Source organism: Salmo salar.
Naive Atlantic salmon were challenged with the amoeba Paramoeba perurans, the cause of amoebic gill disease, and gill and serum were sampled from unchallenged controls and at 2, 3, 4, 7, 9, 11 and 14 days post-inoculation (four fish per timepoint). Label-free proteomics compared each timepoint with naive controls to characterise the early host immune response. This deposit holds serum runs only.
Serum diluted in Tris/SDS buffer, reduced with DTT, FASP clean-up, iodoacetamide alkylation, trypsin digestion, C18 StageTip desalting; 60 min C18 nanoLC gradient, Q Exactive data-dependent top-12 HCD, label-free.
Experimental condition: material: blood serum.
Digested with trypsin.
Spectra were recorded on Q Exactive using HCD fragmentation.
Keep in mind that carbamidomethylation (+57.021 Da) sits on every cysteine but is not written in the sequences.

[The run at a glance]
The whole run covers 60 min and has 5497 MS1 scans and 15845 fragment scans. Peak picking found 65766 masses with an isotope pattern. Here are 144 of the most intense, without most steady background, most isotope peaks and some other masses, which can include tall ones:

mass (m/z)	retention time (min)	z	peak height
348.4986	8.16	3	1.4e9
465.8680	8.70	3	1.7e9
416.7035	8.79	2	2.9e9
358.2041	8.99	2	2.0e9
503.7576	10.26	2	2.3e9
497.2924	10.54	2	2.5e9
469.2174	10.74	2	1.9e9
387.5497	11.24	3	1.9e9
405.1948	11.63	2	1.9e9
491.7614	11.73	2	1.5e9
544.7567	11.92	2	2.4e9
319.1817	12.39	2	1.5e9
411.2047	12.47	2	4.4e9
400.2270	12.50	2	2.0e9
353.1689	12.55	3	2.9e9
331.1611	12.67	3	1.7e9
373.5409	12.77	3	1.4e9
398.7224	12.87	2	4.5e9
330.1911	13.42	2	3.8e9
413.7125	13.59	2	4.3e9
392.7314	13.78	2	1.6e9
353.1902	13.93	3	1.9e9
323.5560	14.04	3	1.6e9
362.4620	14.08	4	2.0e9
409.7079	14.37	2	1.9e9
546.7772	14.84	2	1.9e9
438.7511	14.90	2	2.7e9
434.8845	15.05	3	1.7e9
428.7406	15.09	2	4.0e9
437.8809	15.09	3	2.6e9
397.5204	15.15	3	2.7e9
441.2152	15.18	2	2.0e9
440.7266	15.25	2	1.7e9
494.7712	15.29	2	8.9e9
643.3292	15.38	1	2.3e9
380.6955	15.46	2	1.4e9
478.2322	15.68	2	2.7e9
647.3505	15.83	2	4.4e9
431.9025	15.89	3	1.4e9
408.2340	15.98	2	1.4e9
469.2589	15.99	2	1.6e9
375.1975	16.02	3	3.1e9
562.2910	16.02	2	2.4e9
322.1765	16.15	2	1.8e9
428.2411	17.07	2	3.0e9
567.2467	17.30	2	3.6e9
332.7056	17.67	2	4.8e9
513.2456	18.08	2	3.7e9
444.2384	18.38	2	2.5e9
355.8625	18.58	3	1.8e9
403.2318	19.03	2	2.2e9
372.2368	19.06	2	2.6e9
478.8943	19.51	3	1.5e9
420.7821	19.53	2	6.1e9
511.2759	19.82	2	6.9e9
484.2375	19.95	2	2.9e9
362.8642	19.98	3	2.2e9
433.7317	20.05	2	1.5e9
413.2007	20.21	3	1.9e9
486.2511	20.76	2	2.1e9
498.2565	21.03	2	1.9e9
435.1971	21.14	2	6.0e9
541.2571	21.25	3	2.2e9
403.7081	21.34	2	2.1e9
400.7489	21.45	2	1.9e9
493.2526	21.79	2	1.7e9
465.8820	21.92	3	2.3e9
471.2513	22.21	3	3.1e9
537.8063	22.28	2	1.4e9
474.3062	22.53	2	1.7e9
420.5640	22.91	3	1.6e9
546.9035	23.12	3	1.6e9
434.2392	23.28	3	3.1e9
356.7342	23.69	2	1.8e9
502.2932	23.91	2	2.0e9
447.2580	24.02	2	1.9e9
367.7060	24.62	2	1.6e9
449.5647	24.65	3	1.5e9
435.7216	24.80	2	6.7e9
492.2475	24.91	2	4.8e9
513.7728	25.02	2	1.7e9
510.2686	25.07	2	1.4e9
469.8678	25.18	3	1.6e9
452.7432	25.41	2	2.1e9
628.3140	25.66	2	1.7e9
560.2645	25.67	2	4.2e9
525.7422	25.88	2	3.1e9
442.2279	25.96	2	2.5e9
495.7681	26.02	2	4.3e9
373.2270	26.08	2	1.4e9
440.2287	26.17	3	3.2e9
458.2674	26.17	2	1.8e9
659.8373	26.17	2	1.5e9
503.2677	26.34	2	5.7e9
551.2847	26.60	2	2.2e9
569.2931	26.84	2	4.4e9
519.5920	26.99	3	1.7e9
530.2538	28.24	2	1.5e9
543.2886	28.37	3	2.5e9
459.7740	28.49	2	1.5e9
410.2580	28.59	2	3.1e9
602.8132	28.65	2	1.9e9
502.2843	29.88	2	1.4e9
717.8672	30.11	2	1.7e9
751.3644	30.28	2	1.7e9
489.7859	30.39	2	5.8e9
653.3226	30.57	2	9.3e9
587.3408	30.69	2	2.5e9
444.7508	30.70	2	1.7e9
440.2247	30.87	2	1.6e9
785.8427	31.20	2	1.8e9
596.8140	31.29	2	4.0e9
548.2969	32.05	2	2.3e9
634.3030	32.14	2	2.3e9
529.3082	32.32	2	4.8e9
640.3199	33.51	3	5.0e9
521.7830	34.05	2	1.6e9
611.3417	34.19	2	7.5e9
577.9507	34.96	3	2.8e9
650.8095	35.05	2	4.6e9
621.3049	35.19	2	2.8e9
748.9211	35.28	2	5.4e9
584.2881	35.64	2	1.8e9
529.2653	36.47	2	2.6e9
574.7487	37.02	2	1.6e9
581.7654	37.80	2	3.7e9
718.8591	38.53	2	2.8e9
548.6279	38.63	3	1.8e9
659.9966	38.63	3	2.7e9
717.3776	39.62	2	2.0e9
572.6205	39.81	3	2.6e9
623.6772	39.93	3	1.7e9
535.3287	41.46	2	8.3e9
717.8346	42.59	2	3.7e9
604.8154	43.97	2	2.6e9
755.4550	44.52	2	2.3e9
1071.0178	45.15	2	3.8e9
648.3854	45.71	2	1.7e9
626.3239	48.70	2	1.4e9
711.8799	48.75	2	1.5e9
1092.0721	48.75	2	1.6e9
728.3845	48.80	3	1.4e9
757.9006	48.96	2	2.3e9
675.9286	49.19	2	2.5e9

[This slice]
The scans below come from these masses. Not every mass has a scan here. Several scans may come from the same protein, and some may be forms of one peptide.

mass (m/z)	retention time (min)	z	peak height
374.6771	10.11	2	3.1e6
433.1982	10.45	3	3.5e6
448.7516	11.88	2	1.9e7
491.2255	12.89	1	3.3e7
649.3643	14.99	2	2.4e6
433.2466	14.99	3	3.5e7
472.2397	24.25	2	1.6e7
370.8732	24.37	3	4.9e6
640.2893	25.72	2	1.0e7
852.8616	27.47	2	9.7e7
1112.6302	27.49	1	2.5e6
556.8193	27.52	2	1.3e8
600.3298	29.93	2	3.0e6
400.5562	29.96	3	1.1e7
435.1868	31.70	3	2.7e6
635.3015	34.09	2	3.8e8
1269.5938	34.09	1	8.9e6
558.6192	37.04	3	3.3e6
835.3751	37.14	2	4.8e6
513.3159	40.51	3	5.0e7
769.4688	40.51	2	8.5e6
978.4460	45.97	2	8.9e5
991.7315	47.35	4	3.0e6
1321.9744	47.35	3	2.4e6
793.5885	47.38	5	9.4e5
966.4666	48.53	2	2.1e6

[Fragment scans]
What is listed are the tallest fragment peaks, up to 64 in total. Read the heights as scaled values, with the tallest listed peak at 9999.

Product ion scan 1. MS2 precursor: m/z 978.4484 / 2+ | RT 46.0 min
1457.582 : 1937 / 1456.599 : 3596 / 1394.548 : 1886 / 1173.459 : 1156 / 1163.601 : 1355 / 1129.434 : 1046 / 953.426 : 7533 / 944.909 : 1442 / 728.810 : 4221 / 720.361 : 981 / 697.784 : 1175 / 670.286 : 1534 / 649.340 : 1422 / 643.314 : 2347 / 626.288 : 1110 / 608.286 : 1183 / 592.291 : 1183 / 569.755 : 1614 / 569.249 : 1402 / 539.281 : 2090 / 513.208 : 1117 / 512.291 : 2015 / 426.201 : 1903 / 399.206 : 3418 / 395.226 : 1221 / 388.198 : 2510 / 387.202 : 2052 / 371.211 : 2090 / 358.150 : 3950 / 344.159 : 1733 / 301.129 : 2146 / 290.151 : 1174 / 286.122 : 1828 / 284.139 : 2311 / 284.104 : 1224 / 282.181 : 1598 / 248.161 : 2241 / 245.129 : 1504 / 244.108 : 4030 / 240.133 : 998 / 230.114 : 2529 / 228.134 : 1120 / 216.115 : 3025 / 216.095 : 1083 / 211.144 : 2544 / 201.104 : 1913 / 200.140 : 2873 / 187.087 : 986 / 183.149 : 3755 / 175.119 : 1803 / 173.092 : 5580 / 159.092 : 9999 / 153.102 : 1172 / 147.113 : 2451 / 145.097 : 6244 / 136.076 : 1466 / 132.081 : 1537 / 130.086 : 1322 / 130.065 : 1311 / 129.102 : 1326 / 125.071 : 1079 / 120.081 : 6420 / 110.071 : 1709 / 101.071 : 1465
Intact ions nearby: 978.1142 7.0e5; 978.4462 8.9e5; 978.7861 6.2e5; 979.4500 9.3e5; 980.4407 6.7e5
Fragment ions:
imm(F)	120.08
b2-H2O	125.07
imm(Y)	136.08
imm(W)	159.09
y1	175.12
b3	290.15
b4	387.20
y5	592.29
y12 2+	728.81
y10	1173.46
y12	1456.60
Peptide call: AAFPIPWGCSNYSGICR
Confidence in the match: leaning, 70%
Other possibilities: another sequence or form - doubtful, 30%
Source protein: Beta-defensin-4 (defb4, A0A3G9EY37), if the peptide is right

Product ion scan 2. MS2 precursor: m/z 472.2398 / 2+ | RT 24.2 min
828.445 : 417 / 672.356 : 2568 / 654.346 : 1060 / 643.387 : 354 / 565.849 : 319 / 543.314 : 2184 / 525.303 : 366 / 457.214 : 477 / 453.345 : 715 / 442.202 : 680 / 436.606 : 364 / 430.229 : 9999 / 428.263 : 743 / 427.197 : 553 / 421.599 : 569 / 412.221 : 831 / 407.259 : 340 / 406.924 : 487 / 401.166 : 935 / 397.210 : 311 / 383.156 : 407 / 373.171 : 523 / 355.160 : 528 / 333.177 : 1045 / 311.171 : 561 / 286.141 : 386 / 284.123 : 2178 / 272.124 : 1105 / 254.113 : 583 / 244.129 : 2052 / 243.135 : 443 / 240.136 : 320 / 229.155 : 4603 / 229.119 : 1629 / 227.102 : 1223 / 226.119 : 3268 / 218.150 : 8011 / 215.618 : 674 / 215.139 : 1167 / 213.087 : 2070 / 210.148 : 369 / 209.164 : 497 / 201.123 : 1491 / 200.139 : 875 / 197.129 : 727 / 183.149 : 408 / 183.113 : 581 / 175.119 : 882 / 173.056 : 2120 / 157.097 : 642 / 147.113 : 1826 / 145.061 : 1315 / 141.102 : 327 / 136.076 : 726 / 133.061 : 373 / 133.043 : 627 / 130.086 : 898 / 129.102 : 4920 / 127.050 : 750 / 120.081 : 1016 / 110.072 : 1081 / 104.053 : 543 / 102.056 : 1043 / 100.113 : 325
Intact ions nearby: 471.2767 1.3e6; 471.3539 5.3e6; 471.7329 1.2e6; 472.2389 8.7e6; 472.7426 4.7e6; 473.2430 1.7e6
Fragment ions:
imm(E)	102.06
y1-H2O	129.10
y1-NH3	130.09
a2	145.06
y1	147.11
GV internal	157.10
b2	173.06
y2-H2O	200.14
y2-NH3	201.12
PD internal	213.09
EI-CO internal	215.14
y4 2+	215.62
y2	218.15
VE internal	229.12
EI internal	243.14
a3	244.13
b3-H2O	254.11
b3	272.12
PDA internal	284.12
GVE internal	286.14
y3	333.18
a4	373.17
b4-H2O	383.16
IPDA internal	397.21
b4	401.17
y4-H2O	412.22
y4	430.23
y5-H2O	525.30
y5	543.31
y6-H2O	654.35
y6	672.36
y8	828.45
Peptide call: N(+0.98)GVEIPDAK
Confidence in the match: confident, 99%
Source protein: Beta-2-microglobulin (B2MG, B9EM81)

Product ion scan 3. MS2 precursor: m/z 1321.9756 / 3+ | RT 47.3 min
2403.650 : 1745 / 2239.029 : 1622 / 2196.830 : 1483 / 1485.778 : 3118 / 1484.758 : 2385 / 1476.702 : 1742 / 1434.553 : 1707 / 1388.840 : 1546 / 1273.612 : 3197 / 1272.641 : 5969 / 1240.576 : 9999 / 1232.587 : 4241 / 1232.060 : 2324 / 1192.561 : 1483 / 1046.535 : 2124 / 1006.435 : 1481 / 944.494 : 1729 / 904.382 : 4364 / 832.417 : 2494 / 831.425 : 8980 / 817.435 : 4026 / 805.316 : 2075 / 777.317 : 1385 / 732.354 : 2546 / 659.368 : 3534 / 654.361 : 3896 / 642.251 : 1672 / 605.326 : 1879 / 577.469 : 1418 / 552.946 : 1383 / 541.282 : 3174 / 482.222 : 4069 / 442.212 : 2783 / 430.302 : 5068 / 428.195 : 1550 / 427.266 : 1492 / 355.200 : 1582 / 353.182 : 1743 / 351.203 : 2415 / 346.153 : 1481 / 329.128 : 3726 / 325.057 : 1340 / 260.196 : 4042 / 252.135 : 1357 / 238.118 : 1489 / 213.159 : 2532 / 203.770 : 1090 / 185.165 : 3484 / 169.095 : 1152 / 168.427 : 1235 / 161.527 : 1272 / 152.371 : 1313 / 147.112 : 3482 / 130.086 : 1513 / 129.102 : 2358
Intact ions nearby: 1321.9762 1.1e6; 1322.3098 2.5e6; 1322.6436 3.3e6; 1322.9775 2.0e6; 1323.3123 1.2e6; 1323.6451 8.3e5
Fragment ions:
y1-H2O	129.10
y1-NH3	130.09
y1	147.11
PA internal	169.10
a2	185.17
b2	213.16
PPG internal	252.14
y2	260.20
PAC internal	329.13
VPPG internal	351.20
PPGT internal	353.18
y4	430.30
LPAC internal	442.21
PPGTE internal	482.22
b5	541.28
PPGTEC internal	642.25
b6	654.36
y7	659.37
PEKDYV internal	732.35
y9	817.44
b15-NH3 2+	831.43
y11	1046.54
y24-NH3 2+	1232.06
y24 2+	1240.58
b23 2+	1273.61
b13	1484.76
Peptide call: VLPACLPEKDYVVPPGTECYVTGWGETQGTGGDGLLK
Confidence in the match: fairly confident, 90%
Source protein: Plasminogen (plg, A0A1S3S8H0)

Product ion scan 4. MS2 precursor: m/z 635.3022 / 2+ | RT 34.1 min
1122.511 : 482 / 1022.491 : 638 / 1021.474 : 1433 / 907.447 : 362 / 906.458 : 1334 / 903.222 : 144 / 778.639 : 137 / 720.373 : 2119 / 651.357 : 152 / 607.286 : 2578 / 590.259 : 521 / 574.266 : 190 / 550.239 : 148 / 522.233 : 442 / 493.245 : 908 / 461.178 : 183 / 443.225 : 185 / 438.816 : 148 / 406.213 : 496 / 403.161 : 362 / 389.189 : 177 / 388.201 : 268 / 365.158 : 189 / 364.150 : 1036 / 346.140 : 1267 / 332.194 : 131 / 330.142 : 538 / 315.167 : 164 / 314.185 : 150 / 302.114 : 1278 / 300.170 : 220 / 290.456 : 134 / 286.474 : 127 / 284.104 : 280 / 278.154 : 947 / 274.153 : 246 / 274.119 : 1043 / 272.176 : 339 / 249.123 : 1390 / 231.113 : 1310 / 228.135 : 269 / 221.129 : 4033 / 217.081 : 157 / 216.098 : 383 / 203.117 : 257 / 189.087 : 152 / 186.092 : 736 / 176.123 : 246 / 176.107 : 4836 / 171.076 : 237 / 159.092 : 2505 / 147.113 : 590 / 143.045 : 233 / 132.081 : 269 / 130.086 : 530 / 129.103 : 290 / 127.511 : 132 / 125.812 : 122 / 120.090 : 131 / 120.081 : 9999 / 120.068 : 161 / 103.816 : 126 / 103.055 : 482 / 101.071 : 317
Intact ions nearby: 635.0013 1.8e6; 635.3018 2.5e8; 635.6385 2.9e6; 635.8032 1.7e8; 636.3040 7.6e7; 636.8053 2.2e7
Fragment ions:
imm(Q)	101.07
imm(F)	120.08
y1-H2O	129.10
y1-NH3	130.09
y1	147.11
imm(W)	159.09
TD-CO internal	189.09
SQ internal	216.10
TD internal	217.08
a2	221.13
IN internal	228.14
b2-H2O	231.11
b2	249.12
WI-CO internal	272.18
DW-CO internal	274.12
y2	278.15
WI internal	300.17
DW internal	302.11
INS internal	315.17
NSQ internal	330.14
b3-H2O	346.14
b3	364.15
y3-H2O	388.20
y3-NH3	389.19
TDW internal	403.16
y3	406.21
INSQ internal	443.23
y4	493.25
y5-NH3	590.26
y5	607.29
y6	720.37
y7	906.46
y8	1021.47
y9	1122.51
Peptide call: FTDWINSQMK
Confidence in the match: confident, 99%
Source protein: Plasminogen (plg, A0A1S3S8H0)

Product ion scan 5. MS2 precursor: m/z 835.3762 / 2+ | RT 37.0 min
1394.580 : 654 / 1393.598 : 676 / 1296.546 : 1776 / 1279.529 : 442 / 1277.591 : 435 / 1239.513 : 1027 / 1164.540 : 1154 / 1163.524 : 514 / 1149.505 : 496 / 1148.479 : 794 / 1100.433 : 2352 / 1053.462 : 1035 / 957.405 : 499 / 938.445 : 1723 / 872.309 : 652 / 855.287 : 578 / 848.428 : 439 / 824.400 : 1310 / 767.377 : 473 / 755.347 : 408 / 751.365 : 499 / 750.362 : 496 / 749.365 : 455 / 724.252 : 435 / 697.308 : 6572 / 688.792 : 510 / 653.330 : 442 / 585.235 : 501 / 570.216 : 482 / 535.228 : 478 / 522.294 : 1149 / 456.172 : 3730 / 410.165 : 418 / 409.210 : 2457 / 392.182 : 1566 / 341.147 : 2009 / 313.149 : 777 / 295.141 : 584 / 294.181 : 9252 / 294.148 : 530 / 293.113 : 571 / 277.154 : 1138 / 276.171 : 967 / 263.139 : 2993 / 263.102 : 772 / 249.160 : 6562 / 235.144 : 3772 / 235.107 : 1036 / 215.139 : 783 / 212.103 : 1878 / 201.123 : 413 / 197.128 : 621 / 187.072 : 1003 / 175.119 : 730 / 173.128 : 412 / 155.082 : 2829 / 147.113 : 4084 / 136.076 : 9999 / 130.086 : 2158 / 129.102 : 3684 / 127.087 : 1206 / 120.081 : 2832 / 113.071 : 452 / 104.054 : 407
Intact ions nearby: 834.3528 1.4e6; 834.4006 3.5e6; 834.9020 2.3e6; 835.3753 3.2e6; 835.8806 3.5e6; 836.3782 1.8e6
Fragment ions:
imm(M)	104.05
imm(F)	120.08
PG-CO internal	127.09
y1-H2O	129.10
y1-NH3	130.09
imm(Y)	136.08
y1	147.11
PG internal	155.08
GE internal	187.07
PGG internal	212.10
DF-CO internal	235.11
a2	249.16
DF internal	263.10
y2-H2O	276.17
b2	277.15
y2	294.18
PGGE internal	341.15
y3-NH3	392.18
y3	409.21
PGGED internal	456.17
y4	522.29
PGGEDN internal	570.22
y5	653.33
y13-NH3 2+	688.79
y13 2+	697.31
y6-H2O	749.37
y6-NH3	750.36
y6	767.38
y7	824.40
y8	938.45
y9	1053.46
b11	1148.48
y11	1239.51
y12-NH3	1279.53
y12	1296.55
y13	1393.60
Peptide call: LYPGGEDNGNMLDFK
Confidence in the match: confident, 99%
Source protein: GDH/6PGL endoplasmic bifunctional protein (LOC106582765, A0A1S3P282)

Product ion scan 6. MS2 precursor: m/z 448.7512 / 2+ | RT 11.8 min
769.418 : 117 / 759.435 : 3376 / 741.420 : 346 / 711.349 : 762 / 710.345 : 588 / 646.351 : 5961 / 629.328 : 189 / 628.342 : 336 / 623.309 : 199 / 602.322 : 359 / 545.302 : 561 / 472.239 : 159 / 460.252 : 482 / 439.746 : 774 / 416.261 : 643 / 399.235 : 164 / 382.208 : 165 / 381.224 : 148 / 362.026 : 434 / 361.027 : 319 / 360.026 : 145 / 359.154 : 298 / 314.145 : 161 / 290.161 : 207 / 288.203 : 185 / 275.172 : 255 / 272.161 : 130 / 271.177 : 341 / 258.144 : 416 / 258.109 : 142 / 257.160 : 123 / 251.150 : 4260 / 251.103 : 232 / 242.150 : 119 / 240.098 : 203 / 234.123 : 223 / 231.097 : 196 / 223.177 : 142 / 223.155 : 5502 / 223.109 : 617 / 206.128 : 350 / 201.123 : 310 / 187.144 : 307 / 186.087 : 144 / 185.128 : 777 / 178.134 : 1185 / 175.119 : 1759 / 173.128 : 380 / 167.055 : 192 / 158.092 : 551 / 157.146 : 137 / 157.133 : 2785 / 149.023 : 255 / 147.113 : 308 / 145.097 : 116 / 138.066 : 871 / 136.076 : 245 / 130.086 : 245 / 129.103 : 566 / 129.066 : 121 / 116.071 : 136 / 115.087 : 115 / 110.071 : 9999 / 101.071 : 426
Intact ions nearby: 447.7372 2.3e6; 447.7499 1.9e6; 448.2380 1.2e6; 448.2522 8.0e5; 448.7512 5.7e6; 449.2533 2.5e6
Fragment ions:
imm(Q)	101.07
imm(H)	110.07
y1-NH3	158.09
y1	175.12
a2	223.16
TE internal	231.10
EQ-H2O internal	240.10
QL internal	242.15
b2	251.15
EQ internal	258.11
y2-NH3	271.18
y2	288.20
TEQ internal	359.15
y3-NH3	399.24
y3	416.26
prec-H2O 2+	439.75
LTEQ internal	472.24
y4	545.30
y5-H2O	628.34
y5-NH3	629.33
y5	646.35
y6-H2O	741.42
y6	759.44
Peptide call: HLTEQLR
Confidence in the match: confident, 99%
Source protein: GDH/6PGL endoplasmic bifunctional protein (LOC106582765, A0A1S3P282)
Probable co-eluting peptide: ALSYGQQK/2 at m/z 447.74, with y1 147.11, b2 185.13, b3 272.16, y2 275.17, y4 460.25, y5 623.31, y6 710.35

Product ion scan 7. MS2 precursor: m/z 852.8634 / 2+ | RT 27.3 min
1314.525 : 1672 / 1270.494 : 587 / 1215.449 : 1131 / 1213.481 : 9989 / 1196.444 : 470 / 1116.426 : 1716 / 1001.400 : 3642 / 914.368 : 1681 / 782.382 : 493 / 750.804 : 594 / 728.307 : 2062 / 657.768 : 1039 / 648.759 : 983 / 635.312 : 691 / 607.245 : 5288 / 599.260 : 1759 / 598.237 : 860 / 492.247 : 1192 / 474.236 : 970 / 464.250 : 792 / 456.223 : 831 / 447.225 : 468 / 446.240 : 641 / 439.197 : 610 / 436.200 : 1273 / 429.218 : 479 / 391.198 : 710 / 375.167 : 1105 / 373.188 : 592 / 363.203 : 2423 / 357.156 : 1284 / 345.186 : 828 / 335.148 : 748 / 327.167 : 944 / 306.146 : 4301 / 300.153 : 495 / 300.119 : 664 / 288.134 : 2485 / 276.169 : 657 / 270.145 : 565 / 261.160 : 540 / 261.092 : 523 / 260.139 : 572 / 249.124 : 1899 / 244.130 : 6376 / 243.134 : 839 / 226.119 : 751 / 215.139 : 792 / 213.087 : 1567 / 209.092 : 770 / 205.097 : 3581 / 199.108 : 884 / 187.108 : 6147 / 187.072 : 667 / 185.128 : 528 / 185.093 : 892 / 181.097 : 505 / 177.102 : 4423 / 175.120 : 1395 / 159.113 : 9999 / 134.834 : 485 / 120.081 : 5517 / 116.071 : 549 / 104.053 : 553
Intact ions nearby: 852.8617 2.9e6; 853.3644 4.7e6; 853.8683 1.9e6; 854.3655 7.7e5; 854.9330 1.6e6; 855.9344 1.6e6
Fragment ions:
imm(F)	120.08
a2	159.11
y1	175.12
GF-CO internal	177.10
TP-H2O internal	181.10
PD-CO internal	185.09
GE internal	187.07
b2	187.11
TP internal	199.11
GF internal	205.10
PD internal	213.09
b3-H2O	226.12
b3	244.13
FT internal	249.12
GFT-H2O internal	288.13
PDS internal	300.12
GFT internal	306.15
y2	335.15
a4	363.20
b4-H2O	373.19
b4	391.20
y3	436.20
a5	464.25
b5-H2O	474.24
b5	492.25
y10-H2O 2+	598.24
y4	599.26
y10 2+	607.25
y11-H2O 2+	648.76
y11 2+	657.77
y5	728.31
y13-H2O 2+	750.80
y7	914.37
y8	1001.40
y9	1116.43
y10-NH3	1196.44
y10	1213.48
y11	1314.53
Peptide call: SVGFTPDSGEEYTCR
Confidence in the match: confident, 99%
Source protein: a variant or close relative of Beta-2-microglobulin (B2MG, B9EM81)

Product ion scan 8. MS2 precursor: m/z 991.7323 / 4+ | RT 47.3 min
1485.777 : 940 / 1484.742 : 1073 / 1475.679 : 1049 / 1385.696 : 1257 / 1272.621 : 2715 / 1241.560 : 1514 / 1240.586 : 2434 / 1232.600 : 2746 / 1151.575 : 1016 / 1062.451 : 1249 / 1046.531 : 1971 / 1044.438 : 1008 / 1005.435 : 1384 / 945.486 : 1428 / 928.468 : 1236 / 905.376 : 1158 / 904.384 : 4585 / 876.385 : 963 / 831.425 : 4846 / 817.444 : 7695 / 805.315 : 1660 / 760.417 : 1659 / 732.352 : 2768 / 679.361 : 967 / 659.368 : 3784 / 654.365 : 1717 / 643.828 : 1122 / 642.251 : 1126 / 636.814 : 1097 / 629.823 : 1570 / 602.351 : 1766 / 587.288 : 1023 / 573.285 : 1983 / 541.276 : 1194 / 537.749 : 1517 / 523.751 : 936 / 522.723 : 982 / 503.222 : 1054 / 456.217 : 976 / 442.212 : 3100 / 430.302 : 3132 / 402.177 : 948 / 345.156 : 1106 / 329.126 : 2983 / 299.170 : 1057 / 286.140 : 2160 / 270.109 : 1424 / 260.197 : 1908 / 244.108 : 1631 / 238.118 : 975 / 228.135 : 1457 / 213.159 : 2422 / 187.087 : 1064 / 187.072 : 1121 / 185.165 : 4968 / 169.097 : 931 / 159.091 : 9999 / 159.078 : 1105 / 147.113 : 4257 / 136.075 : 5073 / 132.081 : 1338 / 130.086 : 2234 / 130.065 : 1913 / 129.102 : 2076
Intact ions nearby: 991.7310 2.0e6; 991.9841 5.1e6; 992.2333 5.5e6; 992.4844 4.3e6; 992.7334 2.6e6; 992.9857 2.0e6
The same neutral mass as scan 3, at another charge and at about the same time. Recurring here: that scan's b6, y1, y2, y4, y7, y9, y11 and y24 2+.
Fragment ions:
y1-H2O	129.10
y1-NH3	130.09
imm(Y)	136.08
y1	147.11
GT internal	159.08
imm(W)	159.09
PA internal	169.10
a2	185.17
GE internal	187.07
b2	213.16
GW internal	244.11
y2	260.20
DGL internal	286.14
PAC internal	329.13
ACL internal	345.16
TGWG internal	402.18
y4	430.30
LPAC internal	442.21
b5	541.28
y6	602.35
PPGTEC internal	642.25
b11 2+	643.83
b6	654.37
y7	659.37
PEKDYV internal	732.35
y8	760.42
y9	817.44
b15-NH3 2+	831.43
y10-NH3	928.47
y10	945.49
y11	1046.53
y13	1232.60
y24 2+	1240.59
b12	1385.70
Peptide call: VLPACLPEKDYVVPPGTECYVTGWGETQGTGGDGLLK
Confidence in the match: fairly confident, 90%
Source protein: Plasminogen (plg, A0A1S3S8H0)

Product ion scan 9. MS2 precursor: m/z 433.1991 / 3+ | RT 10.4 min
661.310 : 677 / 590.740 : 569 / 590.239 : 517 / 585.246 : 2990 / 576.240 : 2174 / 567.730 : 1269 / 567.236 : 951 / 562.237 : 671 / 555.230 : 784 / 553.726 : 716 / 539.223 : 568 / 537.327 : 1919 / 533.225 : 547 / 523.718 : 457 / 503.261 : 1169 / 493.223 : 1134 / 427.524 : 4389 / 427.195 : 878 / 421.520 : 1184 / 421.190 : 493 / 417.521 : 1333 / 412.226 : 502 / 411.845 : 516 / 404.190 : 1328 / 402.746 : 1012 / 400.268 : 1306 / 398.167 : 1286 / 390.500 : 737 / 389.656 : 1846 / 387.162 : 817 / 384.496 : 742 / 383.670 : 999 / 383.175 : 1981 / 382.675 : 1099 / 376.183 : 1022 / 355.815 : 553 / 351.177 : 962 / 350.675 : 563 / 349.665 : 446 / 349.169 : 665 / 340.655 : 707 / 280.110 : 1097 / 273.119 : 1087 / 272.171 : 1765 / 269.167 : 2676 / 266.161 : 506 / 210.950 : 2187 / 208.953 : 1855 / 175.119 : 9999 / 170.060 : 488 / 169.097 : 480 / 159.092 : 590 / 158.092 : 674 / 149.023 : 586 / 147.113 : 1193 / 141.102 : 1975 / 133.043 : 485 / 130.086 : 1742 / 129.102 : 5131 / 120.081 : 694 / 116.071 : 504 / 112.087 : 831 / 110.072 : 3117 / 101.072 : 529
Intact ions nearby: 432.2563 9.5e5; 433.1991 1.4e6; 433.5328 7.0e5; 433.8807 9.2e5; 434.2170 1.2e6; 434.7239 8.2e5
Fragment ions: none made
Peptide call: no confident match

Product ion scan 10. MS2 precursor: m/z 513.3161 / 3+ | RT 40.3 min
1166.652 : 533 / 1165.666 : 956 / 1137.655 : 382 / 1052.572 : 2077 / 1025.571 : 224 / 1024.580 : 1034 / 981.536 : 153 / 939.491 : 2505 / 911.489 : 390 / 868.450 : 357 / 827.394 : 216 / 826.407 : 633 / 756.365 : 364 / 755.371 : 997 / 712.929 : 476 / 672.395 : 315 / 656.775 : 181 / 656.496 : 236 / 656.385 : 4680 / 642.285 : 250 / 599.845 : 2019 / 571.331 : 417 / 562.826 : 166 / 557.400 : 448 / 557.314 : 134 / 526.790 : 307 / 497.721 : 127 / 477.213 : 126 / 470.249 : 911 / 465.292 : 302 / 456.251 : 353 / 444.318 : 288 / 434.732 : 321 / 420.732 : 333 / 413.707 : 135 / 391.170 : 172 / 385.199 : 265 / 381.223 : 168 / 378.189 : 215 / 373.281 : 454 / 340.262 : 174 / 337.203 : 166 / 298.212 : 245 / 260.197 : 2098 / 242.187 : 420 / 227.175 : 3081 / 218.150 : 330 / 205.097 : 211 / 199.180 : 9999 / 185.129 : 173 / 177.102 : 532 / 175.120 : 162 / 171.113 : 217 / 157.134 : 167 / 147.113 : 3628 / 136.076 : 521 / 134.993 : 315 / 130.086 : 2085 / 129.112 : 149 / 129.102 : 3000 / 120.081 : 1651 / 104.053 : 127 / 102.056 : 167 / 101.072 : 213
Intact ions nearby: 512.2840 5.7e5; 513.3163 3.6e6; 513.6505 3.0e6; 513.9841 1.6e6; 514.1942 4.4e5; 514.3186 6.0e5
Fragment ions:
y1-H2O	129.10
y1-NH3	130.09
y1	147.11
IA-CO internal	157.13
LG internal	171.11
IA internal	185.13
a2	199.18
b2	227.18
y2-H2O	242.19
y2	260.20
IAL internal	298.21
b3	340.26
y3	373.28
y4	444.32
y8 2+	465.29
y5	557.40
y10 2+	571.33
y11 2+	599.85
y12 2+	656.39
y13 2+	712.93
b9	981.54
b11	1165.67
Peptide call: LILGPDRTDIALLK
Confidence in the match: confident, 99%
Source protein: Plasminogen (plg, A0A1S3S8H0)

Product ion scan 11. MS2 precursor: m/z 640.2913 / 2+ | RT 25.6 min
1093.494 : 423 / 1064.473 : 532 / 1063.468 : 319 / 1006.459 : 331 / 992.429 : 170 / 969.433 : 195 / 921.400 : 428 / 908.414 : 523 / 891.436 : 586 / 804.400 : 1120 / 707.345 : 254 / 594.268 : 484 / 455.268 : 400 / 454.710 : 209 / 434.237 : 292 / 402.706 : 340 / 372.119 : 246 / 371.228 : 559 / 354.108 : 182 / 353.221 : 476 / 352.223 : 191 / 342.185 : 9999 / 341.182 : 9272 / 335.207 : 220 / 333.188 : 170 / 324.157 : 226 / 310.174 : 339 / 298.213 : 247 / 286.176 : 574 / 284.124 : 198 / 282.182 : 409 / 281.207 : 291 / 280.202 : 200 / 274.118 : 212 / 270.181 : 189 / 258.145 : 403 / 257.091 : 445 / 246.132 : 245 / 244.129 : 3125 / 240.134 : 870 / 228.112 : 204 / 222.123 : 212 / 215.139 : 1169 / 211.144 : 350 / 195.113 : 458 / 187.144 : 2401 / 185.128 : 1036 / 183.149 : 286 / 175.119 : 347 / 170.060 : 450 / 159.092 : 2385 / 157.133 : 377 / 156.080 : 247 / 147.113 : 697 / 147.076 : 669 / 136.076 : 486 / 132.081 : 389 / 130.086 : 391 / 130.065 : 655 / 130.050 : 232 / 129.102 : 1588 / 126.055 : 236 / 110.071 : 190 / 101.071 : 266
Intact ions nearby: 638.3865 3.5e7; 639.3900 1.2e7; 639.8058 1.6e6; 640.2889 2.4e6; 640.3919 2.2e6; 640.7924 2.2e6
Fragment ions:
imm(W)	159.09
y1	175.12
b2	274.12
y3	333.19
y7 2+	402.71
y4	434.24
y5	594.27
y6	707.35
y7	804.40
y8	891.44
y9	1006.46
y10	1093.49
Peptide call: WSDSPLCTASR
Confidence in the match: fairly confident, 90%
Source protein: Complement factor H (LOC106599177, A0A1S3R0V0)

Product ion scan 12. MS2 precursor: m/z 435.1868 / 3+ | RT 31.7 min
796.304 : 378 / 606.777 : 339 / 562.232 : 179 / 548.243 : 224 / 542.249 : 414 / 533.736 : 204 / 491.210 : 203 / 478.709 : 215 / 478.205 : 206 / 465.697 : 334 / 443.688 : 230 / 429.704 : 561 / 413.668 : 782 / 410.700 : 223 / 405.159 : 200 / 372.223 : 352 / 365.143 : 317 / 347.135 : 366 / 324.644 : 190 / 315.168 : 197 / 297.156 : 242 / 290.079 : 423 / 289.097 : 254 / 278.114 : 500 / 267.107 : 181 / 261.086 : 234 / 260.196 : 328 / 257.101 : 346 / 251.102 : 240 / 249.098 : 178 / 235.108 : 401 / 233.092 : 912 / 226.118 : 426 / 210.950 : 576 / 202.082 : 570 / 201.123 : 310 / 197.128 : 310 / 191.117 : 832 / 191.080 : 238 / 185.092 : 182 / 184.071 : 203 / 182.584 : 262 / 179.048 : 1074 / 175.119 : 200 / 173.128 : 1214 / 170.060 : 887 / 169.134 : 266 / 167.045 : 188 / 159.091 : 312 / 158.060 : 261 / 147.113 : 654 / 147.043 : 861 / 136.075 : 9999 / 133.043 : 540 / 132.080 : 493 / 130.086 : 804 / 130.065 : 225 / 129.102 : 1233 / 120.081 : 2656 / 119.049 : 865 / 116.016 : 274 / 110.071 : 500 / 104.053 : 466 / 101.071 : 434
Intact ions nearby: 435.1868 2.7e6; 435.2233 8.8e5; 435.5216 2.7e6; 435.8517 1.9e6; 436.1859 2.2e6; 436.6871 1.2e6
Fragment ions: none made
Peptide call: no reliable match

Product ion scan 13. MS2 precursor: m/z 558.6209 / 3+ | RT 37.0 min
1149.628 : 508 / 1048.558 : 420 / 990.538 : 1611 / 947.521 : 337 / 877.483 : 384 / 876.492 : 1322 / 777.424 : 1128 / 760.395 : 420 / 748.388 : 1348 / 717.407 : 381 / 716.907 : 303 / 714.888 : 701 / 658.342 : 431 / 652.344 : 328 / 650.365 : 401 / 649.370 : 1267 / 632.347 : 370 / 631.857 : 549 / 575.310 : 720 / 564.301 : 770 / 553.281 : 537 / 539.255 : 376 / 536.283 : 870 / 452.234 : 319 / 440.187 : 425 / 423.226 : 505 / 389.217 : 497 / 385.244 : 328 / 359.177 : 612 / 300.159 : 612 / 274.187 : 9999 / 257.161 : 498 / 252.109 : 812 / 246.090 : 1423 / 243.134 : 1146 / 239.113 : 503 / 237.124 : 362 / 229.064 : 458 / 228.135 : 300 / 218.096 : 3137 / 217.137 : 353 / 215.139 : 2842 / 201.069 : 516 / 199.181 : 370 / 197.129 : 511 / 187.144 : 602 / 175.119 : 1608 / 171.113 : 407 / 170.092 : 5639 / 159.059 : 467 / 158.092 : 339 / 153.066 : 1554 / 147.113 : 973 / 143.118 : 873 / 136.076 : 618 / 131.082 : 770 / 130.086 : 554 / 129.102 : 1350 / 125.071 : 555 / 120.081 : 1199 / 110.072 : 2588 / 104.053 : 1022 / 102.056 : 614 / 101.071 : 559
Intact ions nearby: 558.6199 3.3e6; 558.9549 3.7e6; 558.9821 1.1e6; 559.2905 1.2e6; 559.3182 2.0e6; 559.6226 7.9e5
Fragment ions:
imm(Q)	101.07
imm(M)	104.05
imm(H)	110.07
imm(F)	120.08
y1-NH3	158.09
y1	175.12
a2	218.10
VQ internal	228.14
b2-NH3	229.06
TH internal	239.11
b2	246.09
HN internal	252.11
y2-NH3	257.16
y2	274.19
b3	359.18
y3	389.22
STHN internal	440.19
y4	536.28
y9 2+	564.30
y5-NH3	632.35
y5	649.37
y11 2+	658.34
y12 2+	714.89
y6-NH3	760.40
y6	777.42
y7	876.49
y8	990.54
Peptide call: NMLSTHNVQLFDVR
Confidence in the match: confident, 99%
Source protein: Thiosulfate sulfurtransferase KAT (KAT, B5X5T1)

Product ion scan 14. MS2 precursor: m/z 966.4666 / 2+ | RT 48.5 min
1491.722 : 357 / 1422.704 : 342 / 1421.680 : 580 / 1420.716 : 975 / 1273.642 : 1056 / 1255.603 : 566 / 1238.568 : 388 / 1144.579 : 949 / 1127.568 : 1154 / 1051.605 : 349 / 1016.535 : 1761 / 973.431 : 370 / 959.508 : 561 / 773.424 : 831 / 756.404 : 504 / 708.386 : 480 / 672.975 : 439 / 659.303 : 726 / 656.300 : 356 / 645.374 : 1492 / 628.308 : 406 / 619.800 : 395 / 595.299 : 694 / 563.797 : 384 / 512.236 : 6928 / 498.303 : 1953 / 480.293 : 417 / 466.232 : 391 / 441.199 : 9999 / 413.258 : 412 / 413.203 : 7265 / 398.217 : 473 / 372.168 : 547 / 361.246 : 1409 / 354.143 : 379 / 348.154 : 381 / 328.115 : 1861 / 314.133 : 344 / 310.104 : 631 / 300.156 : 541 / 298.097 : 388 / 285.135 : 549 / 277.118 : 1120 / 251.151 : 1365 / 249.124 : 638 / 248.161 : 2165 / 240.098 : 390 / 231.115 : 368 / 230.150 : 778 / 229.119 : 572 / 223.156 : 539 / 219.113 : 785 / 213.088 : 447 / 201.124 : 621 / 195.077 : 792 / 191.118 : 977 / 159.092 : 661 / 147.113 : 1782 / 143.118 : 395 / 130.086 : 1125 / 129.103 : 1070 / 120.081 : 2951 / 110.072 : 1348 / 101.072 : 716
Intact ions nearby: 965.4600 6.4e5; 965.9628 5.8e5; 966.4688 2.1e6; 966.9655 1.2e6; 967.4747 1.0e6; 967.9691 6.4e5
Fragment ions:
imm(Q)	101.07
imm(H)	110.07
imm(F)	120.08
y1-H2O	129.10
y1-NH3	130.09
y1	147.11
imm(W)	159.09
AF-CO internal	191.12
b2-H2O	195.08
DL-CO internal	201.12
b2	213.09
AF internal	219.11
HL-CO internal	223.16
DL internal	229.12
y2-H2O	230.15
y2	248.16
FE-CO internal	249.12
HL internal	251.15
FE internal	277.12
FH internal	285.14
DLA internal	300.16
b3-H2O	310.10
b3	328.12
AFE internal	348.15
y3	361.25
QGW internal	372.17
FHL internal	398.22
a4	413.20
b4	441.20
y4-H2O	480.29
y4	498.30
b5	512.24
y9-H2O 2+	563.80
y10-H2O 2+	628.31
y5	645.37
b6	659.30
y6-NH3	756.40
y6	773.42
y7	959.51
b9	973.43
y8	1016.54
y9-NH3	1127.57
y9	1144.58
y10	1273.64
y11	1420.72
y12	1491.72
Peptide call: (-17.03)-QTDLAFEQGWQFHLTK
Confidence in the match: confident, 99%
Source protein: Beta-2-microglobulin (B2MG, B9EM81)

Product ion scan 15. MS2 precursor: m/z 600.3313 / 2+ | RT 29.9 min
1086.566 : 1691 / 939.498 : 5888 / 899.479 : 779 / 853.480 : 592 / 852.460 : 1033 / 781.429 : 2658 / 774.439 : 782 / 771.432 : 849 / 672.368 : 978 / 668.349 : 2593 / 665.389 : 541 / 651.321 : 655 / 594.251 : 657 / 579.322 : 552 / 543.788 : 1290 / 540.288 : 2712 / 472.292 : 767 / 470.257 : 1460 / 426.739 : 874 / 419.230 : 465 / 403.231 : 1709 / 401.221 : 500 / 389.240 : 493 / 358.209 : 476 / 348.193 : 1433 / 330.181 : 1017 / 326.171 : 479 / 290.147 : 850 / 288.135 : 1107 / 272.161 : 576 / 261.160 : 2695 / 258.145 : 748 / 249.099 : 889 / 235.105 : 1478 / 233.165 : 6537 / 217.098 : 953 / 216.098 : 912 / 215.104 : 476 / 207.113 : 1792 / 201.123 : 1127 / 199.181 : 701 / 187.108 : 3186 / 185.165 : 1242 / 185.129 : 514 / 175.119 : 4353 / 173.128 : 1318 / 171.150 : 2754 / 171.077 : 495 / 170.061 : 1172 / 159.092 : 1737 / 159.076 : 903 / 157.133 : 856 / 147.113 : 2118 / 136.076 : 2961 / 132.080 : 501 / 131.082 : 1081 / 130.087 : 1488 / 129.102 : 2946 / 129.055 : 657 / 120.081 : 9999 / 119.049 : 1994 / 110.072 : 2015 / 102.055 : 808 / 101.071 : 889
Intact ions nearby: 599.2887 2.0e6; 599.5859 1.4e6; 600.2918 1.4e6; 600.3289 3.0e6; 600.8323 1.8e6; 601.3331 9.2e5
Fragment ions:
imm(Q)	101.07
imm(H)	110.07
imm(F)	120.08
SA-CO internal	131.08
AL-CO internal	157.13
SA internal	159.08
y1	175.12
AL internal	185.13
a2	233.17
b2	261.16
SAL internal	272.16
y2	290.15
b3-H2O	330.18
b3	348.19
b4-H2O	401.22
y3	403.23
b4	419.23
y7 2+	426.74
y8 2+	470.26
y4	540.29
y9 2+	543.79
y5-NH3	651.32
y5	668.35
y6	781.43
y7	852.46
y8	939.50
y9	1086.57
Peptide call: IFSALQHLDR
Confidence in the match: confident, 99%
Source protein: GDH/6PGL endoplasmic bifunctional protein (LOC106582765, A0A1S3P282)

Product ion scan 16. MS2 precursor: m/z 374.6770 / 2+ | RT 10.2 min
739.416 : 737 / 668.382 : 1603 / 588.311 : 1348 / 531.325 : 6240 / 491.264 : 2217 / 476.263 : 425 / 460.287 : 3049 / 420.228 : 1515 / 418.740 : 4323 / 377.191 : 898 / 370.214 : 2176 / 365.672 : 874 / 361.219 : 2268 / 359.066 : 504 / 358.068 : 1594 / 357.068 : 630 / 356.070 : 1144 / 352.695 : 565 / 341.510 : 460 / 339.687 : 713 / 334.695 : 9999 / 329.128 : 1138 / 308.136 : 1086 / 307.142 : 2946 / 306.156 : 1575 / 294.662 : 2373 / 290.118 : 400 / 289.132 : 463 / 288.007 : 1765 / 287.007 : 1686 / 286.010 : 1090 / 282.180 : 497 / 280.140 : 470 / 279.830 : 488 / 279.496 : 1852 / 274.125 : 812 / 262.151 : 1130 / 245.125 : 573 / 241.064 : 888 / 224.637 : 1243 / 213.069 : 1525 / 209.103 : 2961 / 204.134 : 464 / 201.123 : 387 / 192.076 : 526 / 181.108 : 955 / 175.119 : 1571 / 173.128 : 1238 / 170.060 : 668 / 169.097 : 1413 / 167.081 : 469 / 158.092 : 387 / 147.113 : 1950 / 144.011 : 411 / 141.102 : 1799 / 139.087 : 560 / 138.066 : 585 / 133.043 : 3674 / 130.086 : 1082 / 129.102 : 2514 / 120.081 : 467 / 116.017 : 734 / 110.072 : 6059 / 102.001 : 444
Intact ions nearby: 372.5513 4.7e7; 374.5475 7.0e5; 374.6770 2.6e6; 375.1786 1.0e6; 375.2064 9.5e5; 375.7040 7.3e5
Fragment ions:
y1-H2O	129.10
y1-NH3	130.09
y1	147.11
b2-NH3	169.10
y2	204.13
prec-H2O 2+	365.67
Peptide call: KGEDDGK
Confidence in the match: leaning, 70%
Other possibilities: another sequence or form - doubtful, 30%
Source protein: Syntaxin-4 (LOC106579303, A0A1S3NH62), if the peptide is right

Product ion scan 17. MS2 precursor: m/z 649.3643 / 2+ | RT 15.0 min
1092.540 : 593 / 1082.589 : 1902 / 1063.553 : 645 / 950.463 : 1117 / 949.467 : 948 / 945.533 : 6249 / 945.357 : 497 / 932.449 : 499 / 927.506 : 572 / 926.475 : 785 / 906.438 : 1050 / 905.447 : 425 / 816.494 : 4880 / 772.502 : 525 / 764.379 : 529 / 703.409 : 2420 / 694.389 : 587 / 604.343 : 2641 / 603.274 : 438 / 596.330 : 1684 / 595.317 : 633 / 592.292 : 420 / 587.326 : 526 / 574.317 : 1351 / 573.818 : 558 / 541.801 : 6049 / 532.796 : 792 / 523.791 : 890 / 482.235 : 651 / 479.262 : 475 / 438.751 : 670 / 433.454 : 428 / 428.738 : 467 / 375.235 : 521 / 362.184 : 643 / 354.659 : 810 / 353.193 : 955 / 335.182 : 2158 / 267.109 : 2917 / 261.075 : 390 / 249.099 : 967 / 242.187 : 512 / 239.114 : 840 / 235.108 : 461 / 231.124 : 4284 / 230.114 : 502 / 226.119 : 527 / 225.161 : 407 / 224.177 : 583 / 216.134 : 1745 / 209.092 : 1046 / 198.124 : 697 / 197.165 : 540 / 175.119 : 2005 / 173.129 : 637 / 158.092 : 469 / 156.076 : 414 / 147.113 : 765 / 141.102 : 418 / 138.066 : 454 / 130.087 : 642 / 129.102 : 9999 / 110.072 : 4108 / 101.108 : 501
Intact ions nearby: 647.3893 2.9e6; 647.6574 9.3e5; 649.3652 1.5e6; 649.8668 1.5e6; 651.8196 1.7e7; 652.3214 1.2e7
Fragment ions:
imm(K)	101.11
imm(H)	110.07
y1-NH3	158.09
y1	175.12
b2-H2O	198.12
b2	216.13
TQ internal	230.11
HE-CO internal	239.11
HE-H2O internal	249.10
HE internal	267.11
b3-H2O	335.18
b3	353.19
y3	375.24
HELV internal	479.26
b4	482.24
y9-H2O 2+	532.80
y9 2+	541.80
b5	595.32
y5	604.34
b6	694.39
y6	703.41
y7	816.49
y8	945.53
y9	1082.59
Peptide call: SKHELVTQLSR
Confidence in the match: confident, 99%
Source protein: GDH/6PGL endoplasmic bifunctional protein (LOC106582765, A0A1S3P282)

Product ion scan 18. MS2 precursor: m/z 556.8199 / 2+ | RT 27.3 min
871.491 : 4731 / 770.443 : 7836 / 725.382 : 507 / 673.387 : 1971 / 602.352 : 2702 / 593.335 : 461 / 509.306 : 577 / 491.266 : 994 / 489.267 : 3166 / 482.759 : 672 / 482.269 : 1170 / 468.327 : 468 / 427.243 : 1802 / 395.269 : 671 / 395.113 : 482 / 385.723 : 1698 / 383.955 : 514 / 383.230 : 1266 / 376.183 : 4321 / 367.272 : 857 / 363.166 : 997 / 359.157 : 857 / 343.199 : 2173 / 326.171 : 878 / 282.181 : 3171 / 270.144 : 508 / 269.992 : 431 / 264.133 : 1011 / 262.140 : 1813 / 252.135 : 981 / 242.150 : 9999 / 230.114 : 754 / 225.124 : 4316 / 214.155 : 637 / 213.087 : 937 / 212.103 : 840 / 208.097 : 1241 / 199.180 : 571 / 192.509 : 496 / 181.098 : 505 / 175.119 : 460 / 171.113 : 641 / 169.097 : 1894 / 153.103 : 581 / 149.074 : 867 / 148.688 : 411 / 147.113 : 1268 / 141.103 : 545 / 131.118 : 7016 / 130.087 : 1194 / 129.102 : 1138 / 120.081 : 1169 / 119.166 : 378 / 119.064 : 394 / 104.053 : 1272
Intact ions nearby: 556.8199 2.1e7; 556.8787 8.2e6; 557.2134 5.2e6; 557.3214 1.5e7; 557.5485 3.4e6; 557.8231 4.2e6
Fragment ions:
y1-H2O	129.10
y1-NH3	130.09
PA-CO internal	141.10
y1	147.11
PA internal	169.10
QT-H2O internal	212.10
a2	214.16
b2-NH3	225.12
QT internal	230.11
b2	242.15
TPA-H2O internal	252.14
y2	262.14
TPA internal	270.14
PAL internal	282.18
b3-NH3	326.17
b3	343.20
y3-NH3	359.16
y3	376.18
TPAL internal	383.23
y7 2+	385.72
PALI internal	395.27
y8-H2O 2+	427.24
y4	489.27
PALIN internal	509.31
y5	602.35
y6	673.39
y7	770.44
y8	871.49
Peptide call: LQTPALINDK
Confidence in the match: confident, 99%
Source protein: Plasminogen (plg, A0A1S3S8H0)

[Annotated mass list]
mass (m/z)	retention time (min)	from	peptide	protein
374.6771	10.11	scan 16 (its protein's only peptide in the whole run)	KGEDDGK (uncertain)	Syntaxin-4 (A0A1S3NH62), if the peptide is right (rests on one peptide)
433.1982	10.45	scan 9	not assigned	-
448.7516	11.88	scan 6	HLTEQLR	GDH/6PGL endoplasmic bifunctional protein (A0A1S3P282)
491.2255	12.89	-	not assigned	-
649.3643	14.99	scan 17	SKHELVTQLSR	GDH/6PGL endoplasmic bifunctional protein (A0A1S3P282)
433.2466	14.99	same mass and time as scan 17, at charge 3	SKHELVTQLSR	GDH/6PGL endoplasmic bifunctional protein (A0A1S3P282)
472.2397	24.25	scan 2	N(+0.98)GVEIPDAK	B2MG
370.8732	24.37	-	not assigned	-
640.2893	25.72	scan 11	WSDSPLCTASR	Complement factor H (A0A1S3R0V0)
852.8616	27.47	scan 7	SVGFTPDSGEEYTCR	a variant or close relative of B2MG
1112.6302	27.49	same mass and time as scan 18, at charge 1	LQTPALINDK	plg
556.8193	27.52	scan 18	LQTPALINDK	plg
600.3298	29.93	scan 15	IFSALQHLDR	GDH/6PGL endoplasmic bifunctional protein (A0A1S3P282)
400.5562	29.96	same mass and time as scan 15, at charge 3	IFSALQHLDR	GDH/6PGL endoplasmic bifunctional protein (A0A1S3P282)
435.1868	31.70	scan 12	not assigned	-
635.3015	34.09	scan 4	FTDWINSQMK	plg
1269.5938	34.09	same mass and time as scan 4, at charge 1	FTDWINSQMK	plg
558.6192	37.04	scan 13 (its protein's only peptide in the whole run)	NMLSTHNVQLFDVR	KAT (rests on one peptide)
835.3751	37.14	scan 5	LYPGGEDNGNMLDFK	GDH/6PGL endoplasmic bifunctional protein (A0A1S3P282)
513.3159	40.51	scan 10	LILGPDRTDIALLK	plg
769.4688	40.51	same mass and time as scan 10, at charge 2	LILGPDRTDIALLK	plg
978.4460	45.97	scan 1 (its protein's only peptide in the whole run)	AAFPIPWGCSNYSGICR (uncertain)	defb4, if the peptide is right (rests on one peptide)
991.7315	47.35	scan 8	VLPACLPEKDYVVPPGTECYVTGWGETQGTGGDGLLK	plg
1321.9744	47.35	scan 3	VLPACLPEKDYVVPPGTECYVTGWGETQGTGGDGLLK	plg
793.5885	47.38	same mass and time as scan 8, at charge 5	VLPACLPEKDYVVPPGTECYVTGWGETQGTGGDGLLK	plg
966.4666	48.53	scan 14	(-17.03)-QTDLAFEQGWQFHLTK	B2MG

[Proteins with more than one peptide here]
- Scans 2, 7 and 14: 3 peptides of Beta-2-microglobulin (B2MG, B9EM81) or of its close relatives.
- Scans 3, 4, 8, 10 and 18: 4 peptides of Plasminogen (plg, A0A1S3S8H0). These scans cover residues 651-711 and 793-802 of its 805 residues.
- Scans 5, 6, 15 and 17: 4 peptides of GDH/6PGL endoplasmic bifunctional protein (LOC106582765, A0A1S3P282). These scans cover residues 131-137, 304-313, 504-518 and 754-764 of its 795 residues.